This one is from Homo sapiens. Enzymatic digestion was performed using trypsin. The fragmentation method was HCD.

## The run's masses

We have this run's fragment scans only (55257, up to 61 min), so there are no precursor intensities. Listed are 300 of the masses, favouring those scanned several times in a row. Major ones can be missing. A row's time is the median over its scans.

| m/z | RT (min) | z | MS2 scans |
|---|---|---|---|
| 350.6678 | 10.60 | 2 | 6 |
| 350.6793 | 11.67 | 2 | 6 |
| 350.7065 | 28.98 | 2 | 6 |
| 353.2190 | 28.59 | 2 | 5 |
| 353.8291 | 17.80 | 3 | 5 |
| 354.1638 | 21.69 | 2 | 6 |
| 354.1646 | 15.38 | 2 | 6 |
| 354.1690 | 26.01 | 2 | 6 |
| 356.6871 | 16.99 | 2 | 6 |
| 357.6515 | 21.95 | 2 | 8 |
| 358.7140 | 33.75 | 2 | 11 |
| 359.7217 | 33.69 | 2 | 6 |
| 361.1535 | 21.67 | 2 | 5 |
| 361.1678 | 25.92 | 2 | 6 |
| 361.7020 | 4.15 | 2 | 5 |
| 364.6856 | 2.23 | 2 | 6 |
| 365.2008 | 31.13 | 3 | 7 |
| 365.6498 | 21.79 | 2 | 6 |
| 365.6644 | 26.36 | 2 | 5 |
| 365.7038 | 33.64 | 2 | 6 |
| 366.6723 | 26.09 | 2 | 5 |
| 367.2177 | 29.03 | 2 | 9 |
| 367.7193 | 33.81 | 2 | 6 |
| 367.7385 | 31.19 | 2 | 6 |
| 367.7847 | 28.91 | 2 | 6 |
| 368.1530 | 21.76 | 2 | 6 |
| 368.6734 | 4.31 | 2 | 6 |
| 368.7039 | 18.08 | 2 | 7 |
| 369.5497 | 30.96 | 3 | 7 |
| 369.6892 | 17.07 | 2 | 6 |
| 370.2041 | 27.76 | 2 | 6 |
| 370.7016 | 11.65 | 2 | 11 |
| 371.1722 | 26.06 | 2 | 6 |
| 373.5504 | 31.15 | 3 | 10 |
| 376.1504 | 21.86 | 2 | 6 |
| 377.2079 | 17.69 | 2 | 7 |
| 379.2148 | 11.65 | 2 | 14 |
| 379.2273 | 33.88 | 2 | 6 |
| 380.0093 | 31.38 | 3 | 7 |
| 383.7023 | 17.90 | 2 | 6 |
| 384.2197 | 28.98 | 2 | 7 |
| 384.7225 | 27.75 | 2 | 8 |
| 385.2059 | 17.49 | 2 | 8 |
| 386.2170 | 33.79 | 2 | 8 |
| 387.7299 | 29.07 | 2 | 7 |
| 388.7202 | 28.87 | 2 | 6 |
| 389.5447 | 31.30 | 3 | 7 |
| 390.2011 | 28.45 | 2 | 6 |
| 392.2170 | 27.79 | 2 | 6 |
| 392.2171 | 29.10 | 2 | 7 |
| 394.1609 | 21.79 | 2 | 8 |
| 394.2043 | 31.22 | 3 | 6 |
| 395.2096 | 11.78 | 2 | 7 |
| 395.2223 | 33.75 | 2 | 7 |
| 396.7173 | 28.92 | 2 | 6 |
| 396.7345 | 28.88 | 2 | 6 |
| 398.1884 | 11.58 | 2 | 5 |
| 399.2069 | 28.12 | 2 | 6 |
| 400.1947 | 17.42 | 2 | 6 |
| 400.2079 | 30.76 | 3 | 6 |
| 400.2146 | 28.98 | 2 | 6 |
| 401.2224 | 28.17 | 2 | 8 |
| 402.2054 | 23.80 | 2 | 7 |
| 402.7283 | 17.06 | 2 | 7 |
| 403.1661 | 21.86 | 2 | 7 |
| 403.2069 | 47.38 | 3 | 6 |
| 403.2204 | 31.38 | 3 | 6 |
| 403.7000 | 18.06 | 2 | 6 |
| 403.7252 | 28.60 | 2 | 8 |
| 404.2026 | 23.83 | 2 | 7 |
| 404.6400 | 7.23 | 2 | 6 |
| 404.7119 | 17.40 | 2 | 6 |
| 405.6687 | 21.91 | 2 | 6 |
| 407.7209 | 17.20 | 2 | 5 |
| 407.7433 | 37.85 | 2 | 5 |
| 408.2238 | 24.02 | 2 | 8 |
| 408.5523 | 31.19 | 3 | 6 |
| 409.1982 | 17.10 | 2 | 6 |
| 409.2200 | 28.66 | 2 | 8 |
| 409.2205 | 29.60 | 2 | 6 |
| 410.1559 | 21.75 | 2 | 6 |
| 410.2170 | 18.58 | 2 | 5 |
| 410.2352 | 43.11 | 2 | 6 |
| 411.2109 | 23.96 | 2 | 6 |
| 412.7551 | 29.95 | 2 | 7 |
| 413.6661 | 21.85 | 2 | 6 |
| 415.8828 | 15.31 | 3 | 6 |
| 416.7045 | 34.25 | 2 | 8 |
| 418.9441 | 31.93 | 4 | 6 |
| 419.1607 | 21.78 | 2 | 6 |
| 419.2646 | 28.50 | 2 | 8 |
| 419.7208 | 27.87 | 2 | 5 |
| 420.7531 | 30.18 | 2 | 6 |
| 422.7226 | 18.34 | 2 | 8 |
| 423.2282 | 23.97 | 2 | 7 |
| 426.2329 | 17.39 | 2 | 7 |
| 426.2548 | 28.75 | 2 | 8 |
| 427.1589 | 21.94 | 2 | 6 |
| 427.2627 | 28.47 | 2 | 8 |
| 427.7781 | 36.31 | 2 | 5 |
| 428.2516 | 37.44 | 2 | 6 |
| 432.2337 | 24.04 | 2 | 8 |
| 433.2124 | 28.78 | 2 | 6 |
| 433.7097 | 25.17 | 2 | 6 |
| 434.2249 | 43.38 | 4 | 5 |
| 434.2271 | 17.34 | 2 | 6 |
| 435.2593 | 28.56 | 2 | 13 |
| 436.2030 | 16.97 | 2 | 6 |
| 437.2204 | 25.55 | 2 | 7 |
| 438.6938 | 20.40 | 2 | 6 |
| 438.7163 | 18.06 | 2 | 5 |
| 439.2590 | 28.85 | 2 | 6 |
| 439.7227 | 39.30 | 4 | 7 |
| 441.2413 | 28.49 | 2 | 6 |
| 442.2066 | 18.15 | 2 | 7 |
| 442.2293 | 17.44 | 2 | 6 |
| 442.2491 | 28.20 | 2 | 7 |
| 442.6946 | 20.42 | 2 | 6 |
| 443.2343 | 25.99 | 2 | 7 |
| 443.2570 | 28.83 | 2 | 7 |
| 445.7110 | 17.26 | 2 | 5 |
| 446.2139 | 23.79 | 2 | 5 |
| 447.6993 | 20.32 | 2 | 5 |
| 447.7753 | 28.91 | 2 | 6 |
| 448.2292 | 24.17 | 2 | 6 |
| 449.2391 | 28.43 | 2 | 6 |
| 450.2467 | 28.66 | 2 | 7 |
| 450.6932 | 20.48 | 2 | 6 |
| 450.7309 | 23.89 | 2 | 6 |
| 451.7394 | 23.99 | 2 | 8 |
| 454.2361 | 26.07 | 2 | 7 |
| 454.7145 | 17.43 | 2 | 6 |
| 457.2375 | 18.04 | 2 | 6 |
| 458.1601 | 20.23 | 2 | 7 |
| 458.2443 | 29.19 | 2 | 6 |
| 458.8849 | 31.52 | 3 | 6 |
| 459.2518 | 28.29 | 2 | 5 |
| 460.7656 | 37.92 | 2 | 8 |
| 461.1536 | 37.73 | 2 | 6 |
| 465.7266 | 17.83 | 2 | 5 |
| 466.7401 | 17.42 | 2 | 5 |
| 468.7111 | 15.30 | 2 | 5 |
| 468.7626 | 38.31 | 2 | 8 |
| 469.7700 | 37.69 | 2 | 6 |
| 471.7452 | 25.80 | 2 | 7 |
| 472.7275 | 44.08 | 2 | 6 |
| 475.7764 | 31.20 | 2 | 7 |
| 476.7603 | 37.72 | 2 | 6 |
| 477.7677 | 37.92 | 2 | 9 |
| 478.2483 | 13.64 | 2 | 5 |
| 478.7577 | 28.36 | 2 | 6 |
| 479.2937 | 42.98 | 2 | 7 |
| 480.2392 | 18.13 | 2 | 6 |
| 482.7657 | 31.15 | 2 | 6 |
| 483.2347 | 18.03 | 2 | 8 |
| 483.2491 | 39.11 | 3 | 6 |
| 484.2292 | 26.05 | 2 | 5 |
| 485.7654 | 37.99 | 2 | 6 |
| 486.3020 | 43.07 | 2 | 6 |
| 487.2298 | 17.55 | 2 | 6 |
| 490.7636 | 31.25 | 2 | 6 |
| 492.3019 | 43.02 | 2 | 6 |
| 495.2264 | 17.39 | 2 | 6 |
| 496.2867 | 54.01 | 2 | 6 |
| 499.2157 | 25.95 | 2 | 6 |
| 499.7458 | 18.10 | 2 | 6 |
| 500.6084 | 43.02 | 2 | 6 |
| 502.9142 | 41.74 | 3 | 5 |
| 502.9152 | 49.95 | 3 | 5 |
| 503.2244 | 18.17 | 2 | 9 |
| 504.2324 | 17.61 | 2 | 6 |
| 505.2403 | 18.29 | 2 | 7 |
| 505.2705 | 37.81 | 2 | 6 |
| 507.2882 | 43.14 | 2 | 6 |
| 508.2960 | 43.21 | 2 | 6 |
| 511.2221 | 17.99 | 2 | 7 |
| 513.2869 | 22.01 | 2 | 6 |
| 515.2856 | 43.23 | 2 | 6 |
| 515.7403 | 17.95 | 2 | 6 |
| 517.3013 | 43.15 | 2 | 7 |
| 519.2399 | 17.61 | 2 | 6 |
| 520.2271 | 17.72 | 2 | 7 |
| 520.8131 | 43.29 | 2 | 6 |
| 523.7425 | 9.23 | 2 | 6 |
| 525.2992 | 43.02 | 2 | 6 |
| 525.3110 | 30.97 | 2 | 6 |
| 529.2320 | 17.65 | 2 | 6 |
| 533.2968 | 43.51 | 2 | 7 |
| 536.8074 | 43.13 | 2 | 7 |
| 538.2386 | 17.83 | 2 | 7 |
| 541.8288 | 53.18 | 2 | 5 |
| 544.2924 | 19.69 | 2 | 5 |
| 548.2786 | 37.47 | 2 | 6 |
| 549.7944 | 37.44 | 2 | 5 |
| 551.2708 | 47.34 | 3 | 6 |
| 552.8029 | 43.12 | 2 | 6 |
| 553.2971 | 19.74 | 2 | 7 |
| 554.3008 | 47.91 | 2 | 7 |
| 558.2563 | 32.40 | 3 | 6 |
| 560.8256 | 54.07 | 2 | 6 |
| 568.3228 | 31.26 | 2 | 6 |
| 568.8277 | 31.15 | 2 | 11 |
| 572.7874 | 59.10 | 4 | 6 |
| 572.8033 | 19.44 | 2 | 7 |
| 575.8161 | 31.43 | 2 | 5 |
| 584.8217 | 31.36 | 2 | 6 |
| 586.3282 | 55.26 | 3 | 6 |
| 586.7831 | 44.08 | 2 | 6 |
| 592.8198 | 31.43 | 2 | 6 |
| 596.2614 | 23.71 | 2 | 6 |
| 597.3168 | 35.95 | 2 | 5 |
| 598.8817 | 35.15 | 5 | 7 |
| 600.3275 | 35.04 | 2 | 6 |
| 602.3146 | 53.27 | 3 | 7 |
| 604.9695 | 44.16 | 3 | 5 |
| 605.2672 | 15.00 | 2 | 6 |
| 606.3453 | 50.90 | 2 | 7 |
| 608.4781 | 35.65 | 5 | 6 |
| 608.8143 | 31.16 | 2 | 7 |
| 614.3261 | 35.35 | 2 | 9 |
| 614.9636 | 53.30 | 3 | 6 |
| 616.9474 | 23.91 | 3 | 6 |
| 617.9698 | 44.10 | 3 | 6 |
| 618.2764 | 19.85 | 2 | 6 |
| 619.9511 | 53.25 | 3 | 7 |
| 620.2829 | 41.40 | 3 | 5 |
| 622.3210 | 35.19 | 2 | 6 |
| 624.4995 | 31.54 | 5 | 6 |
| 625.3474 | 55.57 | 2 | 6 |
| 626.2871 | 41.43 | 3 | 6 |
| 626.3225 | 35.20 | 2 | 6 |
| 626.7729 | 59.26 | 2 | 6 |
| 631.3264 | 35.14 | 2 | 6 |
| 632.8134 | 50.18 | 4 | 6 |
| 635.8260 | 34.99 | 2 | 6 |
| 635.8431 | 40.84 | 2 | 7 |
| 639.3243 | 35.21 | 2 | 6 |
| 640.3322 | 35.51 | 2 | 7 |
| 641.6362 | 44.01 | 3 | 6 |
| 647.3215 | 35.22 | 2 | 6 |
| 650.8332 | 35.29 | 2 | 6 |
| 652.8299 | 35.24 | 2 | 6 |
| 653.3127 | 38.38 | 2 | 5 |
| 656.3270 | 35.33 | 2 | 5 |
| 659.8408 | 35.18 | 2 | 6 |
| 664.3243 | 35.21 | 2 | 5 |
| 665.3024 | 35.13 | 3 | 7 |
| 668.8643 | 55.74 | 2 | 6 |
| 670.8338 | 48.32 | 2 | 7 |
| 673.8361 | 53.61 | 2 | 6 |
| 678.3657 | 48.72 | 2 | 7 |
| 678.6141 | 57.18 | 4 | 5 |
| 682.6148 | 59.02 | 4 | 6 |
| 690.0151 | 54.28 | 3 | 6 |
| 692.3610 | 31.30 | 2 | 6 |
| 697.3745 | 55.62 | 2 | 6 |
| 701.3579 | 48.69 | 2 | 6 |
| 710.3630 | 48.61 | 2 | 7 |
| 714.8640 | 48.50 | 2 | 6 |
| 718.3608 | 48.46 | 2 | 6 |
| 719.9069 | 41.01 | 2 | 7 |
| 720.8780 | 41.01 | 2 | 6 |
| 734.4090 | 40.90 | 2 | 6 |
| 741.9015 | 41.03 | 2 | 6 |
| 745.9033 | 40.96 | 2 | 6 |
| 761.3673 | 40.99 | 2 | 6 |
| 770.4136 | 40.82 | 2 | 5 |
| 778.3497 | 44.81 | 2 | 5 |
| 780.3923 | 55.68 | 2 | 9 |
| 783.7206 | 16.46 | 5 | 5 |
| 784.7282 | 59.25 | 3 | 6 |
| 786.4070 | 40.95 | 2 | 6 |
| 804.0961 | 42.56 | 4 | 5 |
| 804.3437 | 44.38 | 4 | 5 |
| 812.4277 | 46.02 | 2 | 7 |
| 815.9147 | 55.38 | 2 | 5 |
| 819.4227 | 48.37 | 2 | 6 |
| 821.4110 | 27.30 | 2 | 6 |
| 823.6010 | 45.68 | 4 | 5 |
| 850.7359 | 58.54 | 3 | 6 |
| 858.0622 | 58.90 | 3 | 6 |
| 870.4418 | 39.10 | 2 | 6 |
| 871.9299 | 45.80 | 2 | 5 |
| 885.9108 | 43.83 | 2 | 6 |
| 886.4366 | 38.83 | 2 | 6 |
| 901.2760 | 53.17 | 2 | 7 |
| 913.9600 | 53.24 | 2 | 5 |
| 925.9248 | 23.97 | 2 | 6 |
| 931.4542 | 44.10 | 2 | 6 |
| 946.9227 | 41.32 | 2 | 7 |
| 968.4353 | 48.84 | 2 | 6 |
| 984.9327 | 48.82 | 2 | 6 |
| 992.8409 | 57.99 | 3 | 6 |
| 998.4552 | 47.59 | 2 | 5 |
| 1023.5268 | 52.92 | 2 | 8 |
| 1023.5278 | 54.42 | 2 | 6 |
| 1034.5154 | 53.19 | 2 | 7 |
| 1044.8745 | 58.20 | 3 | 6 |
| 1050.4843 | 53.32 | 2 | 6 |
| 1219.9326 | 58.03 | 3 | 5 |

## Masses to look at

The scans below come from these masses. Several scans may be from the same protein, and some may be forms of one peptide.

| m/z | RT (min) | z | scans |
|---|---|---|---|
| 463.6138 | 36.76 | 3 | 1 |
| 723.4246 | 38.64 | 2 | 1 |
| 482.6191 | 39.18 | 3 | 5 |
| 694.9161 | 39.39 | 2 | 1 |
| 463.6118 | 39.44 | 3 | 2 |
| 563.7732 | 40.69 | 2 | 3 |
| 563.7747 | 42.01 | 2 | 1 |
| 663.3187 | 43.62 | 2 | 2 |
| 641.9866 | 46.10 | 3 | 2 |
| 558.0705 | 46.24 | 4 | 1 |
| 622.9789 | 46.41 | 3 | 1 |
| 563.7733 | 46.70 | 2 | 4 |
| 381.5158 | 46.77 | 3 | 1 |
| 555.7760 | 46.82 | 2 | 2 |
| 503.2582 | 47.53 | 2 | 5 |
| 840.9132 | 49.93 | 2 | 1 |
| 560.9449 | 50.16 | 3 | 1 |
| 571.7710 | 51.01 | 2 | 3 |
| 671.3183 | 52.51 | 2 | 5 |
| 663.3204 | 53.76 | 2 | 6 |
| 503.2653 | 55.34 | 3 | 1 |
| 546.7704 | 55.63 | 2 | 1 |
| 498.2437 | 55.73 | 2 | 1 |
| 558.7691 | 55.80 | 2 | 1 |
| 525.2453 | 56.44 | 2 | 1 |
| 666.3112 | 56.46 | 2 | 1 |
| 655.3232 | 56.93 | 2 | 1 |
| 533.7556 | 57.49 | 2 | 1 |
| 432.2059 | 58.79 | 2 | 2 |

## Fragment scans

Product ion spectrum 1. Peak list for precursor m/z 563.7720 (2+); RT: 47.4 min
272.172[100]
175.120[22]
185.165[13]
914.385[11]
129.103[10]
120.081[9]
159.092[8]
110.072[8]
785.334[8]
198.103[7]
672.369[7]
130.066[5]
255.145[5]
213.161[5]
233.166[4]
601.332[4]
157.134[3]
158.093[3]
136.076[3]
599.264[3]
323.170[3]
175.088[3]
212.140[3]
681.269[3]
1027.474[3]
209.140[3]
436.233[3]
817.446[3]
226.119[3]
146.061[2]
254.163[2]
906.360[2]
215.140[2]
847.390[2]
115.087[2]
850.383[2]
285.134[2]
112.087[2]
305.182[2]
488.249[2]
Explained peaks: y1 = 175.120; y3 = 436.233; y4 = 599.264; y6 = 914.385; y7 = 1027.474; b2 = 213.161; y1-NH3 = 158.093; a2 = 185.165; immonium R-NH3 = 112.087; immonium F = 120.081; immonium W = 159.092
Potential peptides:
* VLEWM[Dioxidation]FNR (0.90)

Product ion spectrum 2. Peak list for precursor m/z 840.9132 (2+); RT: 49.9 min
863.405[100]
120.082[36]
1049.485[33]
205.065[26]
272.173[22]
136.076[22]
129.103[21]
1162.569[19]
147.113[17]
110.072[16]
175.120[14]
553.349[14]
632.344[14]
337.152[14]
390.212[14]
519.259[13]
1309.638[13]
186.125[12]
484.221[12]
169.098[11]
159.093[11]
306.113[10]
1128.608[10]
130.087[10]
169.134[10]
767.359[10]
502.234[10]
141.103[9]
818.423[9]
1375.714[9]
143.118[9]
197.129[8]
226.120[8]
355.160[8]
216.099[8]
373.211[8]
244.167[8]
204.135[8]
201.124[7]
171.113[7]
Explained peaks: y1 = 175.120; y8 = 863.405; y9 = 1049.485; y10 = 1162.569; y11 = 1309.638; b4 = 519.259; b5 = 632.344; b6 = 818.423; b3-NH3 = 355.160; b4-NH3 = 502.234; immonium F = 120.082; immonium W = 159.093
Potential peptides:
* EGK[Carbamidomethyl]FLWPGFGENSR (0.25)
* [Carbamidomethyl]-EGKFLWPGFGENSR (0.10)
* other (0.65)
Too few site-determining ions to place the modification firmly.

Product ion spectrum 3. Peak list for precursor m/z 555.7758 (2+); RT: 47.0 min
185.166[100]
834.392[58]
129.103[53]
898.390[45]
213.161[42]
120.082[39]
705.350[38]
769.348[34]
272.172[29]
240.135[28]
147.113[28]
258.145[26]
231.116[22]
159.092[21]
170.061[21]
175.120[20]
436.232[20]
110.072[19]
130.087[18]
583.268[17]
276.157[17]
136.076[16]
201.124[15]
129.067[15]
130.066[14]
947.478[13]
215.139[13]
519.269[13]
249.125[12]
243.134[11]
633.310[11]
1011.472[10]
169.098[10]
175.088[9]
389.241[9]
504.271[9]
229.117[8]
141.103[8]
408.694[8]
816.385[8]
Relative to scan 1, this peptide measures about 15.99 Da lighter. The peaks in common include scan 1's b2, y1 and y3. Shifted by that mass: that scan's y4 to 583.268, y6 to 898.390, y7 to 1011.472.
Explained peaks: y1 = 175.120; y3 = 436.232; y4 = 583.268; y5 = 769.348; y6 = 898.390; y7 = 1011.472; b2 = 213.161; y4-CH4SO = 519.269; y5-CH4SO = 705.350; y6-CH4SO = 834.392; y7-CH4SO = 947.478; a2 = 185.166; immonium F = 120.082; immonium W = 159.092
Potential peptides:
* VLEWM[Oxidation]FNR (0.99)

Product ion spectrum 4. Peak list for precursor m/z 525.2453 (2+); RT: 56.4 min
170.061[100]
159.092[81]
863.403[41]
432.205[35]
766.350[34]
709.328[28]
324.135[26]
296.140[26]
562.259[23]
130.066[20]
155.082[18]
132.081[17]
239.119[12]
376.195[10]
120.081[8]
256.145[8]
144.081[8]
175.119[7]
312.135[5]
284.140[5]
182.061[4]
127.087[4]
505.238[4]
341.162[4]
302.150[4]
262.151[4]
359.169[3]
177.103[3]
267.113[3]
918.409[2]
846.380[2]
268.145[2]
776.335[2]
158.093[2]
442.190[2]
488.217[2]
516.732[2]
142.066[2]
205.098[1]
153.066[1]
Explained peaks: y1 = 175.119; y2 = 262.151; y3 = 376.195; y4 = 505.238; y5 = 562.259; y6 = 709.328; y7 = 766.350; y8 = 863.403; y8 2+ = 432.205; b2 = 284.140; b3 = 341.162; y1-NH3 = 158.093; y3-NH3 = 359.169; y8-NH3 = 846.380; a2 = 256.145; parent-NH3 2+ = 516.732; internal PG-CO = 127.087; internal PG = 155.082; internal GF-CO = 177.103; internal GF = 205.098; internal PGF = 302.150; internal PGFGE = 488.217; immonium F = 120.081; immonium W = 159.092
Potential peptides:
* WPGFGENSR (0.99)

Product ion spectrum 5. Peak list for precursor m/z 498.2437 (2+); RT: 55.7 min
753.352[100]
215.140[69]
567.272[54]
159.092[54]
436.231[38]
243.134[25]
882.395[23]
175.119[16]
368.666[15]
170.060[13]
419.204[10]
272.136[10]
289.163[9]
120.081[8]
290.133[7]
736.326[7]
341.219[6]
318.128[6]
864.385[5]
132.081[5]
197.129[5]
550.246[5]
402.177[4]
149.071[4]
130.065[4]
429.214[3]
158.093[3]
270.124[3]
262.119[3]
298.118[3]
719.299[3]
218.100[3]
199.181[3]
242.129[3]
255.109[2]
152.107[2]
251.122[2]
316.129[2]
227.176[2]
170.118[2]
Explained peaks: y1 = 175.119; y2 = 289.163; y3 = 436.231; y4 = 567.272; y5 = 753.352; y6 = 882.395; b2 = 243.134; b3 = 429.214; y1-NH3 = 158.093; y2-NH3 = 272.136; y3-NH3 = 419.204; y4-NH3 = 550.246; y5-NH3 = 736.326; y5-NH3 2+ = 368.666; y6-H2O = 864.385; a2 = 215.140; internal FN = 262.119; internal WM-CO = 290.133; internal EW-H2O = 298.118; internal EW = 316.129; internal WM = 318.128; immonium F = 120.081; immonium W = 159.092
Potential peptides:
* LEWMFNR (0.99)

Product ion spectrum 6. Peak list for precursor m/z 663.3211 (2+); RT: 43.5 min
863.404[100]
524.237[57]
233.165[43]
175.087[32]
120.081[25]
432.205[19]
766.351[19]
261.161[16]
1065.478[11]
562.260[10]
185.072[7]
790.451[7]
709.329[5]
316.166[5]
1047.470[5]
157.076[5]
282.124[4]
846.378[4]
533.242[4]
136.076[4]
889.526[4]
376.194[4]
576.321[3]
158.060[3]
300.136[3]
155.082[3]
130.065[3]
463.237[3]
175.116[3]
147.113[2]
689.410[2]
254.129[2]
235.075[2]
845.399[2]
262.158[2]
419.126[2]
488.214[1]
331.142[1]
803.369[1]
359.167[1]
Against scan 4, the neutral mass is about 276.15 Da heavier. Shared peaks include that scan's y3, y5, y6, y7, y8 and y8 2+.
Explained peaks: y3 = 376.194; y5 = 562.260; y6 = 709.329; y7 = 766.351; y8 = 863.404; y8 2+ = 432.205; y9 = 1065.478; y9 2+ = 533.242; b2 = 261.161; b3 = 463.237; y3-NH3 = 359.167; y4-NH3 = 488.214; y8-H2O = 845.399; y8-NH3 = 846.378; y9-H2O 2+ = 524.237; b9-NH3 = 1047.470; a2 = 233.165; internal PG = 155.082; internal W[Oxidation]P = 300.136; internal LW[Oxidation] = 316.166; immonium F = 120.081
Potential peptides:
* FLW[Oxidation]PGFGENSR (0.90)

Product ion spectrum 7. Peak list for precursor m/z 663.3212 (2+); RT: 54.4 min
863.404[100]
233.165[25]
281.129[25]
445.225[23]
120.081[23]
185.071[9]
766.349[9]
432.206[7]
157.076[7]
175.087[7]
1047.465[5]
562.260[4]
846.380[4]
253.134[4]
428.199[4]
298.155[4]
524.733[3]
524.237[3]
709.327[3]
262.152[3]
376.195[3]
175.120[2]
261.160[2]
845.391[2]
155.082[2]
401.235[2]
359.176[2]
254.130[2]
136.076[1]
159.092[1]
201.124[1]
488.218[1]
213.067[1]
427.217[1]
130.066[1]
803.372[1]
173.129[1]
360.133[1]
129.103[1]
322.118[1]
The same precursor as scan 6, but 11 min later. The peaks in common include scan 6's b2, y3, y5, y6, y7, y8 and y8 2+.
Explained peaks: y1 = 175.120; y2 = 262.152; y3 = 376.195; y5 = 562.260; y6 = 709.327; y7 = 766.349; y8 = 863.404; y8 2+ = 432.206; b2 = 261.160; y8-H2O = 845.391; y8-NH3 = 846.380; y9-H2O 2+ = 524.237; y9-NH3 2+ = 524.733; b3-H2O = 445.225; b9-NH3 = 1047.465; a2 = 233.165; internal PG = 155.082; internal PGFGE = 488.218; immonium F = 120.081; immonium W = 159.092
Potential peptides:
* FLW[Oxidation]PGFGENSR (0.90)

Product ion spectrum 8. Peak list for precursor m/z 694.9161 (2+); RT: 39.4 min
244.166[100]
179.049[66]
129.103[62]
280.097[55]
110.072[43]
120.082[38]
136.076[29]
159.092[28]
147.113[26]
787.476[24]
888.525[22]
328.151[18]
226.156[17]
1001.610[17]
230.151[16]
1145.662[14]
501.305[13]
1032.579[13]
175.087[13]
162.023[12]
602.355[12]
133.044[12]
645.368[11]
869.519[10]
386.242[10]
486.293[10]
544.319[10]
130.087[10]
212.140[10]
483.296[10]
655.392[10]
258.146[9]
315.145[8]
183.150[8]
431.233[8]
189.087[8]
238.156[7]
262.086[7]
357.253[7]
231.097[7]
Explained peaks: y1 = 147.113; y2 = 244.166; y3 = 357.253; y7 = 787.476; y8 = 888.525; y9 = 1001.610; b5 = 501.305; b6 = 602.355; b9 = 869.519; b10 = 1032.579; b11 = 1145.662; y1-H2O = 129.103; y1-NH3 = 130.087; y2-H2O = 226.156; b5-H2O = 483.296; internal PIGY = 431.233; internal PIGYI = 544.319; immonium Y = 136.076
Potential peptides:
* ASTKLTPIGYIPK (0.99)

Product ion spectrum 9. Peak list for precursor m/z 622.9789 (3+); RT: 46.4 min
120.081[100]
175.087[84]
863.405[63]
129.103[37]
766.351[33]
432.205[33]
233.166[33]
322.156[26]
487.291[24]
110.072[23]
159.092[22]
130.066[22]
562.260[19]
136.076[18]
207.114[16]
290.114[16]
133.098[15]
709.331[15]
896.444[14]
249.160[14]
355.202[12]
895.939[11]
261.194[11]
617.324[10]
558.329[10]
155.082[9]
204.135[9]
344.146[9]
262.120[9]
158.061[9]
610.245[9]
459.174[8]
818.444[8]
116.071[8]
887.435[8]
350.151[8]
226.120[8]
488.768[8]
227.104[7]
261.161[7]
Against scan 4, the neutral mass is about 817.44 Da heavier. The peaks in common include that scan's y5, y6, y7, y8 and y8 2+.
Explained peaks: y5 = 562.260; y6 = 709.331; y7 = 766.351; y8 = 863.405; y8 2+ = 432.205; b7 = 818.444; b2-H2O = 226.120; b2-NH3 = 227.104; internal GFG = 262.120; immonium F = 120.081; immonium W = 159.092
Potential peptides:
* DKEGKFLWPGFGENSR (0.90)

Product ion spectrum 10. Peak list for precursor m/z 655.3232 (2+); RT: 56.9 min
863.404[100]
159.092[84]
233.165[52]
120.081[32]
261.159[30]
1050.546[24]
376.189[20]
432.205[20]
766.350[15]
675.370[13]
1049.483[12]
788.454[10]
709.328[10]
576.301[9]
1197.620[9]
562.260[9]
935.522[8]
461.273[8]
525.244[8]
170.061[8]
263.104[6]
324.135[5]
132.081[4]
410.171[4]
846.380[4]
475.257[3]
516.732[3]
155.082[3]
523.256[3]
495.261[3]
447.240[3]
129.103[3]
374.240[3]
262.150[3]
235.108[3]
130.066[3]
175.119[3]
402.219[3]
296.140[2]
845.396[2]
Compared with scan 6, the neutral mass is about 16.00 Da lighter. Shared peaks include that scan's b2, y5, y6, y7, y8 and y8 2+. Shifted by that mass, divided by the ion's charge: that scan's b3 to 447.240, y9 to 1049.483, y9 2+ to 525.244.
Explained peaks: y1 = 175.119; y2 = 262.150; y5 = 562.260; y6 = 709.328; y7 = 766.350; y8 = 863.404; y8 2+ = 432.205; y9 = 1049.483; y9 2+ = 525.244; b2 = 261.159; b3 = 447.240; y8-H2O = 845.396; y8-NH3 = 846.380; y9-NH3 2+ = 516.732; a2 = 233.165; internal PG = 155.082; immonium F = 120.081; immonium W = 159.092
Potential peptides:
* FLWPGFGENSR (0.99)

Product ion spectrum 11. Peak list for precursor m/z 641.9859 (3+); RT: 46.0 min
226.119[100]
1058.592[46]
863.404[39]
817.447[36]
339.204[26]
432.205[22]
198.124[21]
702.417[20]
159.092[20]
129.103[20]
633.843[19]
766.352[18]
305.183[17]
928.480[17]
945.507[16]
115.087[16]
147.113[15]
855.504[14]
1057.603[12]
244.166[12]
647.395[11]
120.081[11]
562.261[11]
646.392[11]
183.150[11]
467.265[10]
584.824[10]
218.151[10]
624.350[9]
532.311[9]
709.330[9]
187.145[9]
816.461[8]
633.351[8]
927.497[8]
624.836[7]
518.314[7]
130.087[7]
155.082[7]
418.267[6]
Explained peaks: y5 = 562.261; y6 = 709.330; y7 = 766.352; y8 = 863.404; y8 2+ = 432.205; b2-H2O = 226.119; immonium F = 120.081; immonium W = 159.092
Potential peptides:
* DKEGK[Carbamidomethyl]FLWPGFGENSR (0.15)
* DK[Carbamidomethyl]EGKFLWPGFGENSR (0.15)
* other (0.70)
Too few site-determining ions to place the modification firmly.

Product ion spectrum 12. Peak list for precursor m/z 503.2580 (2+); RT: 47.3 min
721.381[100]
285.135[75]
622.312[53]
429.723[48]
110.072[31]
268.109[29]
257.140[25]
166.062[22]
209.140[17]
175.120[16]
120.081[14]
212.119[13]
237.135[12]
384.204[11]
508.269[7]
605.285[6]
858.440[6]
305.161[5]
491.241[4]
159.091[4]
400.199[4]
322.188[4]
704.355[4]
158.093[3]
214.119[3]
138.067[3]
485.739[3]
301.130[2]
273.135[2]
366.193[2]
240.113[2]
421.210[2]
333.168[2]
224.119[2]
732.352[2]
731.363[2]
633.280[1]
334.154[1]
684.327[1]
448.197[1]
Explained peaks: y1 = 175.120; y2 = 322.188; y3 = 508.269; y4 = 622.312; y5 = 721.381; y6 = 858.440; y6 2+ = 429.723; b2 = 285.135; b3 = 384.204; b5 = 684.327; y1-NH3 = 158.093; y2-NH3 = 305.161; y3-NH3 = 491.241; y4-NH3 = 605.285; y5-NH3 = 704.355; y6-NH3 2+ = 421.210; b3-H2O = 366.193; b5-NH3 2+ = 334.154; a2 = 257.140; internal HV-CO = 209.140; internal VN = 214.119; internal HV = 237.135; internal NW-CO = 273.135; internal NW = 301.130; internal VNW = 400.199; internal NWF = 448.197; immonium H = 110.072; immonium F = 120.081; immonium W = 159.091
Potential peptides:
* FHVNWFR (0.99)

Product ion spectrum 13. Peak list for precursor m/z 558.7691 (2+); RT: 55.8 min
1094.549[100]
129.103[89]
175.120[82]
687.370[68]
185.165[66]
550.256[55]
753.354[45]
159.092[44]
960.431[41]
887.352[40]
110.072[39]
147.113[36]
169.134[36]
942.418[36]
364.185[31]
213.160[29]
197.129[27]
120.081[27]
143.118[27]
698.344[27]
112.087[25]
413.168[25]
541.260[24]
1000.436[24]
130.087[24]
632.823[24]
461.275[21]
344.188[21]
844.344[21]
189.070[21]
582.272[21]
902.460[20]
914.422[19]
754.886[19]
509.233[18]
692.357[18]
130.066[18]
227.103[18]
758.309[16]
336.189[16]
Against scan 5, this peptide measures about 121.05 Da heavier. The peaks in common include scan 5's y1 and y5. Moved by the same mass: scan 5's b2 to 364.185 (b3 here).
Explained peaks: y1 = 175.120; y5 = 753.354; y7 2+ = 509.233; b2 = 213.160; b3 = 364.185; b7 = 942.418; y6-NH3 = 887.352; y7-NH3 = 1000.436; a2 = 185.165; a3 = 336.189; a7 = 914.422; immonium R-NH3 = 112.087; immonium F = 120.081; immonium W = 159.092
Potential peptides:
* VLEWMFNR + a sodium ion in place of a proton (+21.982 Da) (site open) (0.90)

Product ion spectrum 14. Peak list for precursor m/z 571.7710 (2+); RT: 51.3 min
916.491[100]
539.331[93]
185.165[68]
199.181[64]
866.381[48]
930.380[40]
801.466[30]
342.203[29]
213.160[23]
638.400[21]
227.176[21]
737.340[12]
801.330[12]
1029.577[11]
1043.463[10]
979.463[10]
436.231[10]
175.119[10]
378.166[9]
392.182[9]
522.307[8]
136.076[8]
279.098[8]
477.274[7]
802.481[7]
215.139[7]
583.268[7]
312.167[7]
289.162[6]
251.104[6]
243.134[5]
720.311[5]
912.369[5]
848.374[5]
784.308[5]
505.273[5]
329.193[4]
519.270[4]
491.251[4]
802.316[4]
Compared with scan 1, this peptide measures about 16.00 Da heavier. Shared peaks include that scan's b2, y1 and y3. Shifted by that mass: that scan's y6 to 930.380, y7 to 1043.463.
Explained peaks: y1 = 175.119; y2 = 289.162; y3 = 436.231; y4 = 583.268; y5 = 801.330; y6 = 930.380; y7 = 1043.463; b2 = 213.160; b3 = 342.203; y4-CH4SO = 519.270; y5-CH4SO = 737.340; y5-NH3 = 784.308; y6-CH4SO = 866.381; y6-H2O = 912.369; y7-CH4SO = 979.463; a2 = 185.165
Potential peptides:
* VLEW[Dioxidation]M[Oxidation]FNR (0.90)

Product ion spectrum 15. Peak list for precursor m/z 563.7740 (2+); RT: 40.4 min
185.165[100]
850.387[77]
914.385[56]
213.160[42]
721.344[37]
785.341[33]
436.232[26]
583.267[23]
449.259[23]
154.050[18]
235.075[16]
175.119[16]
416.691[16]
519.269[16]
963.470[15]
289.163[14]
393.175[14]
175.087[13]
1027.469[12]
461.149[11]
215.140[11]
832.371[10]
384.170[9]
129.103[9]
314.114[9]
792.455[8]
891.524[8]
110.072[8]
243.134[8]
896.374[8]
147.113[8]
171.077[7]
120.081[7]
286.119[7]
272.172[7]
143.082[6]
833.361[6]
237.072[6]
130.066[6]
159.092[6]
Relative to scan 3, this peptide measures about 16.00 Da heavier. The peaks in common include scan 3's b2, y1, y3 and y4. Shifted by that mass: that scan's y5 to 785.341, y6 to 914.385, y7 to 1027.469.
Explained peaks: y1 = 175.119; y2 = 289.163; y3 = 436.232; y4 = 583.267; y5 = 785.341; y5 2+ = 393.175; y6 = 914.385; y7 = 1027.469; b2 = 213.160; y4-CH4SO = 519.269; y5-CH4SO = 721.344; y6-CH4SO = 850.387; y6-H2O = 896.374; y7-CH4SO = 963.470; a2 = 185.165; internal LE-CO = 215.140; internal LE = 243.134; immonium F = 120.081; immonium W = 159.092
Potential peptides:
* VLEW[Oxidation]M[Oxidation]FNR (0.90)

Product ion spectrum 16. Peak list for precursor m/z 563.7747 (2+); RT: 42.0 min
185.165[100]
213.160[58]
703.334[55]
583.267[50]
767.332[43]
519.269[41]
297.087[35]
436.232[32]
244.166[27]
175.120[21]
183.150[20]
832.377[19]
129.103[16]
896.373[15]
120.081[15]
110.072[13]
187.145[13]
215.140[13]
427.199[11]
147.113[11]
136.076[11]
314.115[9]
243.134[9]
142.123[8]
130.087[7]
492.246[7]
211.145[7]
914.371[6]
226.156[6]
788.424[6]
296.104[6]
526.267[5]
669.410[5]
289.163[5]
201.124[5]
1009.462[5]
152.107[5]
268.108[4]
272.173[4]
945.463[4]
The same precursor as scan 15, but 2 min later. Shared peaks include scan 15's b2, y1, y2, y3 and y4.
Explained peaks: y1 = 175.120; y2 = 289.163; y3 = 436.232; y4 = 583.267; b2 = 213.160; y4-CH4SO = 519.269; y6-H2O = 896.373; y7-H2O = 1009.462; b4-H2O = 526.267; a2 = 185.165; internal LE-CO = 215.140; internal LE = 243.134; immonium F = 120.081
Potential peptides:
* VLEW[Oxidation]M[Oxidation]FNR (0.75)
* other (0.25)

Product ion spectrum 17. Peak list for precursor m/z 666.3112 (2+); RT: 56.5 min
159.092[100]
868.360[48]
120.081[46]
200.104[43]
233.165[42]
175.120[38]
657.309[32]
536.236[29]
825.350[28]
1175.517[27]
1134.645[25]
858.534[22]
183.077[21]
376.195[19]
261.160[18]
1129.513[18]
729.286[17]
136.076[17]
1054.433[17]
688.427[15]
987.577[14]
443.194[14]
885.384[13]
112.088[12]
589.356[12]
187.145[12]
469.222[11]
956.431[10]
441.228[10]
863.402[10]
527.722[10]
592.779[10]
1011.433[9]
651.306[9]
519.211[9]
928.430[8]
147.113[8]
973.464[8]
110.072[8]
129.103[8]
Against scan 10, this peptide measures about 21.98 Da heavier. Shared peaks include that scan's b2 and y1. Moved by the same mass, divided by the ion's charge: scan 10's y8 to 885.384, y8 2+ to 443.194, y9 2+ to 536.236.
Explained peaks: y1 = 175.120; y3 = 376.195; y8 = 885.384; y8 2+ = 443.194; y9 2+ = 536.236; y10 2+ = 592.779; b2 = 261.160; b8 = 956.431; y8-NH3 = 868.360; y9-NH3 = 1054.433; y9-NH3 2+ = 527.722; a2 = 233.165; a8 = 928.430; parent-H2O 2+ = 657.309; immonium R-NH3 = 112.088; immonium F = 120.081; immonium W = 159.092
Potential peptides:
* FLWPGFGENSR with a sodium ion in place of a proton (+21.982 Da) (unlocalised) (0.90)

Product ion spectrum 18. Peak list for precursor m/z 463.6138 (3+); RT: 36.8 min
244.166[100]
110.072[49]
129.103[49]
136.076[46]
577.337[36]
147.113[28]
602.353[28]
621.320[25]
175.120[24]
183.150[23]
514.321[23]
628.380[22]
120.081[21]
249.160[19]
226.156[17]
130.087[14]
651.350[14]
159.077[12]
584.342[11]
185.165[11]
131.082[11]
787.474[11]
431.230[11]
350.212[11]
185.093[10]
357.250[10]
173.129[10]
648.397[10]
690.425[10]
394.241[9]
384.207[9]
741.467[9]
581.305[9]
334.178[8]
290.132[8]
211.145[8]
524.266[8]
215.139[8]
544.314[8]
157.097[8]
Same neutral mass as scan 8, at another charge, but 3 min earlier. Recurring here: scan 8's b6, y1, y2, y3 and y7.
Explained peaks: y1 = 147.113; y2 = 244.166; y3 = 357.250; y5 = 577.337; y6 = 690.425; y7 = 787.474; y7 2+ = 394.241; b2 = 159.077; b6 = 602.353; y1-H2O = 129.103; y1-NH3 = 130.087; y2-H2O = 226.156; b6-H2O = 584.342; a2 = 131.082; internal PI-CO = 183.150; internal PI = 211.145; internal LT = 215.139; internal IGY = 334.178; internal PIGY = 431.230; internal PIGYI = 544.314; immonium Y = 136.076
Potential peptides:
* ASTKLTPIGYIPK (0.99)

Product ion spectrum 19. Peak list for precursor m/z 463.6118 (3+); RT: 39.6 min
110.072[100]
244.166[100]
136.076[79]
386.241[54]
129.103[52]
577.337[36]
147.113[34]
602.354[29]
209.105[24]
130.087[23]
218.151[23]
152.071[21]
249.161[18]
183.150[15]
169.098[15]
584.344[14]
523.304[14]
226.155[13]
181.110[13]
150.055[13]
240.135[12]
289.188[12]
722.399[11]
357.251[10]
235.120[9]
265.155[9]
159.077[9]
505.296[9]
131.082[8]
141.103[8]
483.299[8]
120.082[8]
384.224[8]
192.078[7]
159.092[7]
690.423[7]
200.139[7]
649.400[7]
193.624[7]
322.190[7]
The same neutral mass as scan 8, in a different charge state and at about the same time. Shared peaks include scan 8's b6, y1, y2 and y3.
Explained peaks: y1 = 147.113; y2 = 244.166; y3 = 357.251; y5 = 577.337; y6 = 690.423; b2 = 159.077; b6 = 602.354; y1-H2O = 129.103; y1-NH3 = 130.087; y2-H2O = 226.155; b5-H2O = 483.299; b6-H2O = 584.344; a2 = 131.082; immonium Y = 136.076
Potential peptides:
* ASTKLTPIGYIPK (0.99)

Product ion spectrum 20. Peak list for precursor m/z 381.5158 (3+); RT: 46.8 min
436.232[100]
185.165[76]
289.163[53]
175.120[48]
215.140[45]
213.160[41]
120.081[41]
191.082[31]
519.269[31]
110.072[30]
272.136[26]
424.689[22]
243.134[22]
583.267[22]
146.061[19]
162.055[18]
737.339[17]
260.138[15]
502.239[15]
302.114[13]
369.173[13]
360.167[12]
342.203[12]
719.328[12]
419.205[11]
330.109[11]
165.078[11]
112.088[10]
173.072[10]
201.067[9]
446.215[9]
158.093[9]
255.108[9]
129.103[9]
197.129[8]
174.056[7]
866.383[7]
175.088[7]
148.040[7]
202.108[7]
Same neutral mass as scan 14, in a different charge state, but 5 min earlier. Shared peaks include that scan's b2, b3, y1, y2, y3 and y4.
Explained peaks: y1 = 175.120; y2 = 289.163; y3 = 436.232; y4 = 583.267; b2 = 213.160; b3 = 342.203; y1-NH3 = 158.093; y2-NH3 = 272.136; y3-NH3 = 419.205; y4-CH4SO = 519.269; y5-CH4SO = 737.339; y6-CH4SO = 866.383; a2 = 185.165; internal LE-CO = 215.140; internal LE = 243.134; immonium R-NH3 = 112.088; immonium F = 120.081
Potential peptides:
* VLEW[Dioxidation]M[Oxidation]FNR (0.90)

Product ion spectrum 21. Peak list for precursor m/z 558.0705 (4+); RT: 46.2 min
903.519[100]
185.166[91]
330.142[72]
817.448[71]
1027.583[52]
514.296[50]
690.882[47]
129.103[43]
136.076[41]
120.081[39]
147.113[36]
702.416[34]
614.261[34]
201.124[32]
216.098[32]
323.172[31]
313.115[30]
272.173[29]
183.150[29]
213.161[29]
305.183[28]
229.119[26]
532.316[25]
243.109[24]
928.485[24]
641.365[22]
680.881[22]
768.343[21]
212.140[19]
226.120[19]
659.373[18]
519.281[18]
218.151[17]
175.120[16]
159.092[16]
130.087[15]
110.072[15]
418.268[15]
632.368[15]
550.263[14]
Explained peaks: y1 = 147.113; y9 = 1027.583; y9 2+ = 514.296; y12 2+ = 680.881; b2 = 216.098; b6 = 659.373; y1-H2O = 129.103; y1-NH3 = 130.087; b6-H2O = 641.365; immonium Y = 136.076
Potential peptides:
* [Carbamidomethyl]-ASTKLTPIGYIPKEDALNLK (0.25)
* ASTK[Carbamidomethyl]LTPIGYIPKEDALNLK (0.10)
* other (0.65)
Too few site-determining ions to place the modification firmly.

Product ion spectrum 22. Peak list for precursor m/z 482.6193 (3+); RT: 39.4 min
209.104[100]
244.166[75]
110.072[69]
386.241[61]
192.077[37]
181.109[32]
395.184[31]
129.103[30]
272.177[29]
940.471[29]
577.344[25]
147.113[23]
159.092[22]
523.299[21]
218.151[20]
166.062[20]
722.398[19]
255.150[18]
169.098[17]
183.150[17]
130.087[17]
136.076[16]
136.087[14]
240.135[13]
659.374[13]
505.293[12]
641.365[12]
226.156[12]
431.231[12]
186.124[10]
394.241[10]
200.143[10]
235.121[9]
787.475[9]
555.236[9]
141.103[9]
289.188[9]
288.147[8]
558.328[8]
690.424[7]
Relative to scan 18, this peptide measures about 57.02 Da heavier. Recurring here: that scan's y1, y2, y5, y6, y7 and y7 2+. Shifted by that mass: scan 18's b6 to 659.374.
Explained peaks: y1 = 147.113; y2 = 244.166; y5 = 577.344; y6 = 690.424; y7 = 787.475; y7 2+ = 394.241; b5 = 558.328; b6 = 659.374; y1-H2O = 129.103; y1-NH3 = 130.087; y2-H2O = 226.156; b6-H2O = 641.365; internal PIGY = 431.231; immonium Y = 136.076
Potential peptides:
* ASTK[Carbamidomethyl]LTPIGYIPK (0.50)
* [Carbamidomethyl]-ASTKLTPIGYIPK (0.20)
* other (0.30)
Too few site-determining ions to place the modification firmly.

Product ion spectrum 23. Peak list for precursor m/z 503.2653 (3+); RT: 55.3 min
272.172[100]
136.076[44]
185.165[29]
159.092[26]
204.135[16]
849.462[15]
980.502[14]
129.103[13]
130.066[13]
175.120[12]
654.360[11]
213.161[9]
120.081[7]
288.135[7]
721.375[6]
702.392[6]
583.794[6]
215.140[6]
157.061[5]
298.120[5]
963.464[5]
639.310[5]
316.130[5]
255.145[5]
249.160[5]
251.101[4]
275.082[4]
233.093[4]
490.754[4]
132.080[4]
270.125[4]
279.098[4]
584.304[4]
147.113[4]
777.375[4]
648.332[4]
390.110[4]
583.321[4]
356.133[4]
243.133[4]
Explained peaks: y1 = 147.113; y2 = 204.135; y6 = 702.392; y7 = 849.462; y8 = 980.502; y8 2+ = 490.754; y9 2+ = 583.794; b2 = 213.161; y1-H2O = 129.103; y10-H2O 2+ = 639.310; a2 = 185.165; immonium F = 120.081; immonium W = 159.092
Potential peptides:
* VLEWMFNRIDGK (0.99)

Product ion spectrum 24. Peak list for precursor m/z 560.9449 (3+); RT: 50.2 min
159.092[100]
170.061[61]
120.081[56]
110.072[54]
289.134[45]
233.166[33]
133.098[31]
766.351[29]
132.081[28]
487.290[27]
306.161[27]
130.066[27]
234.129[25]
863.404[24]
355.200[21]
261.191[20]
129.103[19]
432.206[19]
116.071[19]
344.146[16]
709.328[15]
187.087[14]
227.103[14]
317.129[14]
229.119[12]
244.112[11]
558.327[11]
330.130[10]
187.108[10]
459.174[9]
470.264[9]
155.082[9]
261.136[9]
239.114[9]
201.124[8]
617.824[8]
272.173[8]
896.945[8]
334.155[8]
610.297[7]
Explained peaks: y6 = 709.328; y7 = 766.351; y8 = 863.404; y8 2+ = 432.206; y4-H2O 2+ = 244.112; immonium F = 120.081; immonium W = 159.092
Potential peptides:
* EGK[Carbamidomethyl]FLWPGFGENSR (0.20)
* [Carbamidomethyl]-EGKFLWPGFGENSR (0.15)
* other (0.65)
Too few site-determining ions to place the modification firmly.

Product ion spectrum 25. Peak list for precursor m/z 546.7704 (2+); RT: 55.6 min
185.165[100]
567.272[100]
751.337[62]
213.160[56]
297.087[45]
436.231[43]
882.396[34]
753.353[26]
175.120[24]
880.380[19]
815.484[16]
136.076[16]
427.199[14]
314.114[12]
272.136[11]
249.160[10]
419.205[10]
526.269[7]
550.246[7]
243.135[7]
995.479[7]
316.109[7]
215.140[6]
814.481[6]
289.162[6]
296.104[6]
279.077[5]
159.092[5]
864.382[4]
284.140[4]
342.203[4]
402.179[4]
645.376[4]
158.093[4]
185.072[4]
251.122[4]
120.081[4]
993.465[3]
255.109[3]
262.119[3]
Explained peaks: no assignments
Potential peptides: unidentified

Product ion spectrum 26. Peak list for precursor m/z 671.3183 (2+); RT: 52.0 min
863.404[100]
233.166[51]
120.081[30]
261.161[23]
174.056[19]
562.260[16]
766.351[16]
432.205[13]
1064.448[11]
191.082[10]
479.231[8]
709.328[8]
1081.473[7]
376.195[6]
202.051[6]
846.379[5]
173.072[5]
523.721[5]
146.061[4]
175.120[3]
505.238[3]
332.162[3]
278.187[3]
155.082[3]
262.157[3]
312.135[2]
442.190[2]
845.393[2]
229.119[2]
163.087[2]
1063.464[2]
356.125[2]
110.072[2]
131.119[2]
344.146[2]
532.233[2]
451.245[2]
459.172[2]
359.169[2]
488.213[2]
Relative to scan 10, this peptide measures about 31.99 Da heavier. Recurring here: scan 10's b2, y1, y5, y6, y7, y8 and y8 2+. Shifted by that mass: scan 10's b3 to 479.231, y9 to 1081.473.
Explained peaks: y1 = 175.120; y3 = 376.195; y4 = 505.238; y5 = 562.260; y6 = 709.328; y7 = 766.351; y8 = 863.404; y8 2+ = 432.205; y9 = 1081.473; b2 = 261.161; b3 = 479.231; y3-NH3 = 359.169; y4-NH3 = 488.213; y8-H2O = 845.393; y8-NH3 = 846.379; y9-NH3 = 1064.448; y9-H2O 2+ = 532.233; b9-NH3 = 1063.464; a2 = 233.166; internal PG = 155.082; internal LW[Dioxidation] = 332.162; immonium F = 120.081
Potential peptides:
* FLW[Dioxidation]PGFGENSR (0.90)

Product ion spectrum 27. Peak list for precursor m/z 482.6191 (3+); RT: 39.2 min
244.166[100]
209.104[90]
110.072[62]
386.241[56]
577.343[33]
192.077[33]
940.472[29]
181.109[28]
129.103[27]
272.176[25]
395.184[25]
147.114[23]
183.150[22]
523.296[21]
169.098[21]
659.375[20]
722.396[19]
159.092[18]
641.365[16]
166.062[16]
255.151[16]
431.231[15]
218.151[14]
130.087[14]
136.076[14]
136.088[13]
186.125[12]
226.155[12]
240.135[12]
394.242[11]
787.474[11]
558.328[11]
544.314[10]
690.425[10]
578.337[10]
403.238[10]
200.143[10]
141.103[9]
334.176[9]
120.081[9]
Relative to scan 18, the neutral mass is about 57.02 Da heavier. The peaks in common include scan 18's y1, y2, y5, y6, y7 and y7 2+. Shifted by that mass: scan 18's b6 to 659.375.
Explained peaks: y1 = 147.114; y2 = 244.166; y5 = 577.343; y6 = 690.425; y7 = 787.474; y7 2+ = 394.242; b5 = 558.328; b6 = 659.375; y1-H2O = 129.103; y1-NH3 = 130.087; y2-H2O = 226.155; b6-H2O = 641.365; internal IGY = 334.176; internal PIGY = 431.231; internal PIGYI = 544.314; immonium Y = 136.076
Potential peptides:
* ASTK[Carbamidomethyl]LTPIGYIPK (0.55)
* [Carbamidomethyl]-ASTKLTPIGYIPK (0.15)
* other (0.30)
Too few site-determining ions to place the modification firmly.

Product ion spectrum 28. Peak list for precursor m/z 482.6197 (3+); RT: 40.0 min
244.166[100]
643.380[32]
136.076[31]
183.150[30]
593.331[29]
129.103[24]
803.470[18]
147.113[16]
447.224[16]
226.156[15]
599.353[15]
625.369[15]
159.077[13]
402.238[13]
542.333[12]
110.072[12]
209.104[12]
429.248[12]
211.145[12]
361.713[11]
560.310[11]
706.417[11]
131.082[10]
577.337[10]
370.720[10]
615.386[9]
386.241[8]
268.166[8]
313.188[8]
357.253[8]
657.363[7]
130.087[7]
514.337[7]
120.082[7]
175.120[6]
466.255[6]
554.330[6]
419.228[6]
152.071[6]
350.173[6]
Explained peaks: y1 = 147.113; y2 = 244.166; y3 = 357.253; y5 = 577.337; b2 = 159.077; y1-H2O = 129.103; y1-NH3 = 130.087; y2-H2O = 226.156; y5-NH3 = 560.310; b11-NH3 2+ = 593.331; a2 = 131.082; internal PIG = 268.166; immonium Y = 136.076
Potential peptides:
* ASTK[Carbamidomethyl]LTPIGYIPK (0.30)
* [Carbamidomethyl]-ASTKLTPIGYIPK (0.05)
* other (0.65)
Too few site-determining ions to place the modification firmly.

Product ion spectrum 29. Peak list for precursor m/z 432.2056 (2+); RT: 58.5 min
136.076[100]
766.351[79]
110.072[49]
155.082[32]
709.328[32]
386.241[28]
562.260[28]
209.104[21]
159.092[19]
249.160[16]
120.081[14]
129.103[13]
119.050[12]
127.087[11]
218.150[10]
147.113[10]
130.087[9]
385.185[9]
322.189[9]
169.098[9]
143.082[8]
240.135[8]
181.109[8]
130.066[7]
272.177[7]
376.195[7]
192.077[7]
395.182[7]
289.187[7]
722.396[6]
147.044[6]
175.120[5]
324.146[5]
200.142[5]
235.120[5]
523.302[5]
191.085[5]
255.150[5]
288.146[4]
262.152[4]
Against scan 4, this peptide measures about 186.08 Da lighter. Shared peaks include that scan's y1, y2, y3, y5, y6 and y7. Moved by the same mass: that scan's b3 to 155.082 (b2 here).
Explained peaks: y1 = 175.120; y2 = 262.152; y3 = 376.195; y5 = 562.260; y6 = 709.328; y7 = 766.351; b2 = 155.082; a2 = 127.087; immonium F = 120.081
Potential peptides:
* PGFGENSR (0.99)

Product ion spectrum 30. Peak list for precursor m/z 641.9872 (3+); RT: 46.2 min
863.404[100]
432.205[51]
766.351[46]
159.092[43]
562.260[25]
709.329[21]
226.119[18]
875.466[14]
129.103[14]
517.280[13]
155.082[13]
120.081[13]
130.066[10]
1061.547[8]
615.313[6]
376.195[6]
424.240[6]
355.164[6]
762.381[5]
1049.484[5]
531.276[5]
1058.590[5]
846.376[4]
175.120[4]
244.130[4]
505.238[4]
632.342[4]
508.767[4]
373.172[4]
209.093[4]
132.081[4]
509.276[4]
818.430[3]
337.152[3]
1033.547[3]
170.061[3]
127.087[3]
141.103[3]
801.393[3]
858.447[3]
Relative to scan 9, this peptide measures about 57.02 Da heavier. Recurring here: scan 9's y5, y6, y7, y8 and y8 2+. Shifted by that mass: scan 9's b7 to 875.466.
Explained peaks: y1 = 175.120; y3 = 376.195; y4 = 505.238; y5 = 562.260; y6 = 709.329; y7 = 766.351; y8 = 863.404; y8 2+ = 432.205; y9 = 1049.484; b2 = 244.130; b3 = 373.172; b5 = 615.313; b6 = 762.381; b7 = 875.466; b8 = 1061.547; b8 2+ = 531.276; y8-NH3 = 846.376; b2-H2O = 226.119; b7-NH3 = 858.447; a8 = 1033.547; internal PG-CO = 127.087; internal PG = 155.082; immonium F = 120.081; immonium W = 159.092
Potential peptides:
* DKEGK[Carbamidomethyl]FLWPGFGENSR (0.70)
* other (0.30)

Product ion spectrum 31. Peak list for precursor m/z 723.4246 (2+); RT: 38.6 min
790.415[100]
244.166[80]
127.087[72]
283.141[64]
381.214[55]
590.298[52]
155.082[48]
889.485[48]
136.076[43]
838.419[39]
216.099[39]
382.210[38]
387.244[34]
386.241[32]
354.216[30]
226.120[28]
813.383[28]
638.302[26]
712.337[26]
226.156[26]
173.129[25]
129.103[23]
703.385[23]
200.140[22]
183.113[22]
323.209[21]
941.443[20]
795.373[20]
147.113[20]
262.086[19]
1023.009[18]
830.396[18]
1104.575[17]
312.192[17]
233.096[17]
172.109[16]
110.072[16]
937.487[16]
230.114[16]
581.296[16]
Explained peaks: no assignments
Potential peptides: no reliable match

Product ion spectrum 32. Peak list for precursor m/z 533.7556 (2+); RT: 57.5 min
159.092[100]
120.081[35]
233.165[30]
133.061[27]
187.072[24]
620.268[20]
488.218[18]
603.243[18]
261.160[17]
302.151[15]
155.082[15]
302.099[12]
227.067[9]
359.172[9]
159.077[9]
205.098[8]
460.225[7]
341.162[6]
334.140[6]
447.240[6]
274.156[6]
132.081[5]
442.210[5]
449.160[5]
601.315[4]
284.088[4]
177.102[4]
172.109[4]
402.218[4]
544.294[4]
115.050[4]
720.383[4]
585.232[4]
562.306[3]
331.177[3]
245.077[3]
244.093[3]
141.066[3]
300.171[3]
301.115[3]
Compared with scan 10, the neutral mass is about 243.14 Da lighter. Recurring here: that scan's b2 and b3. Shifted by that mass: that scan's y8 to 620.268 (y6 here).
Explained peaks: y1 = 133.061; y6 = 620.268; b2 = 261.160; b3 = 447.240; b4 = 544.294; b5 = 601.315; y1-H2O = 115.050; y2-H2O = 244.093; y2-NH3 = 245.077; y3-H2O = 301.115; y3-NH3 = 302.099; y6-NH3 = 603.243; a2 = 233.165; internal PG = 155.082; internal GE-CO = 159.077; internal GF-CO = 177.102; internal GE = 187.072; internal GF = 205.098; internal LW = 300.171; internal PGF = 302.151; internal FGE = 334.140; internal WPG = 341.162; internal PGFG = 359.172; internal PGFGE = 488.218; immonium F = 120.081; immonium W = 159.092
Potential peptides:
* FLWPGFGEN (0.99)

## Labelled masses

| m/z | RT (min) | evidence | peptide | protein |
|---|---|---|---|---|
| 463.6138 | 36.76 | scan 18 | ASTKLTPIGYIPK | PCK1 |
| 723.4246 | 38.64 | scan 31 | unlabelled | - |
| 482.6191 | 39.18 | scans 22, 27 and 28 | ASTK[Carbamidomethyl]LTPIGYIPK (uncertain) | PCK1, if the peptide is right |
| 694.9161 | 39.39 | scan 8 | ASTKLTPIGYIPK | PCK1 |
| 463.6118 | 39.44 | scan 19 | ASTKLTPIGYIPK | PCK1 |
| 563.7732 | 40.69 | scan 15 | VLEW[Oxidation]M[Oxidation]FNR | PCK1 |
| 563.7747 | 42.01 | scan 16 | VLEW[Oxidation]M[Oxidation]FNR (uncertain) | PCK1, if the peptide is right |
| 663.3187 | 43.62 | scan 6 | FLW[Oxidation]PGFGENSR | PCK1 |
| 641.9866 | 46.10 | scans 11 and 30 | DKEGK[Carbamidomethyl]FLWPGFGENSR (uncertain) | PCK1, if the peptide is right |
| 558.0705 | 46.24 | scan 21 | [Carbamidomethyl]-ASTKLTPIGYIPKEDALNLK (only a guess) | PCK1, if the peptide is right |
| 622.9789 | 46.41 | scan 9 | DKEGKFLWPGFGENSR | PCK1 |
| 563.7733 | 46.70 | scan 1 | VLEWM[Dioxidation]FNR | PCK1 |
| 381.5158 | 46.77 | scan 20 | VLEW[Dioxidation]M[Oxidation]FNR | PCK1 |
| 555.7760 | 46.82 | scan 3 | VLEWM[Oxidation]FNR | PCK1 |
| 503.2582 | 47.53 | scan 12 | FHVNWFR | PCK1 (or a close relative) |
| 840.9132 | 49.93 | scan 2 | EGK[Carbamidomethyl]FLWPGFGENSR (only a guess) | PCK1, if the peptide is right |
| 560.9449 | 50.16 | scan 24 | EGK[Carbamidomethyl]FLWPGFGENSR (only a guess) | PCK1, if the peptide is right |
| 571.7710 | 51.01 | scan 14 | VLEW[Dioxidation]M[Oxidation]FNR | PCK1 |
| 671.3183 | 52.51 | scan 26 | FLW[Dioxidation]PGFGENSR | PCK1 |
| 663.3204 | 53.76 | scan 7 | FLW[Oxidation]PGFGENSR | PCK1 |
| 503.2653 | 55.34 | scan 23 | VLEWMFNRIDGK | PCK1 |
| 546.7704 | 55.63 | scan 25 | unlabelled | - |
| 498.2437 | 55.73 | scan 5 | LEWMFNR | PCK1 |
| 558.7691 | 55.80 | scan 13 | VLEWMFNR, carrying a sodium ion in place of a proton (+21.982 Da) at an undetermined site | PCK1 |
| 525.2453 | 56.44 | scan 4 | WPGFGENSR | PCK1 |
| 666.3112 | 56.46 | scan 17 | FLWPGFGENSR with a sodium ion in place of a proton (+21.982 Da); the site is not settled | PCK1 |
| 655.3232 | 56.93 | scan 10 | FLWPGFGENSR | PCK1 |
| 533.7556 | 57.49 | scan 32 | FLWPGFGEN | PCK1 (or a close relative) |
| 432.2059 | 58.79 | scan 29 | PGFGENSR | PCK1 |

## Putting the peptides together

- Scans 1, 3, 4, 5, 6, 7, 8, 9, 10, 12, 13, 14, 15, 17, 18, 19, 20, 23, 26, 29 and 32: 10 peptides of Phosphoenolpyruvate carboxykinase, cytosolic [GTP] (PCK1, P35558). These scans cover residues 512-518 and 520-560 of its 622 residues. 2 of the peptides could also come from a close relative. Scans 2, 11, 16, 21, 22, 24, 27, 28 and 30 may belong here too.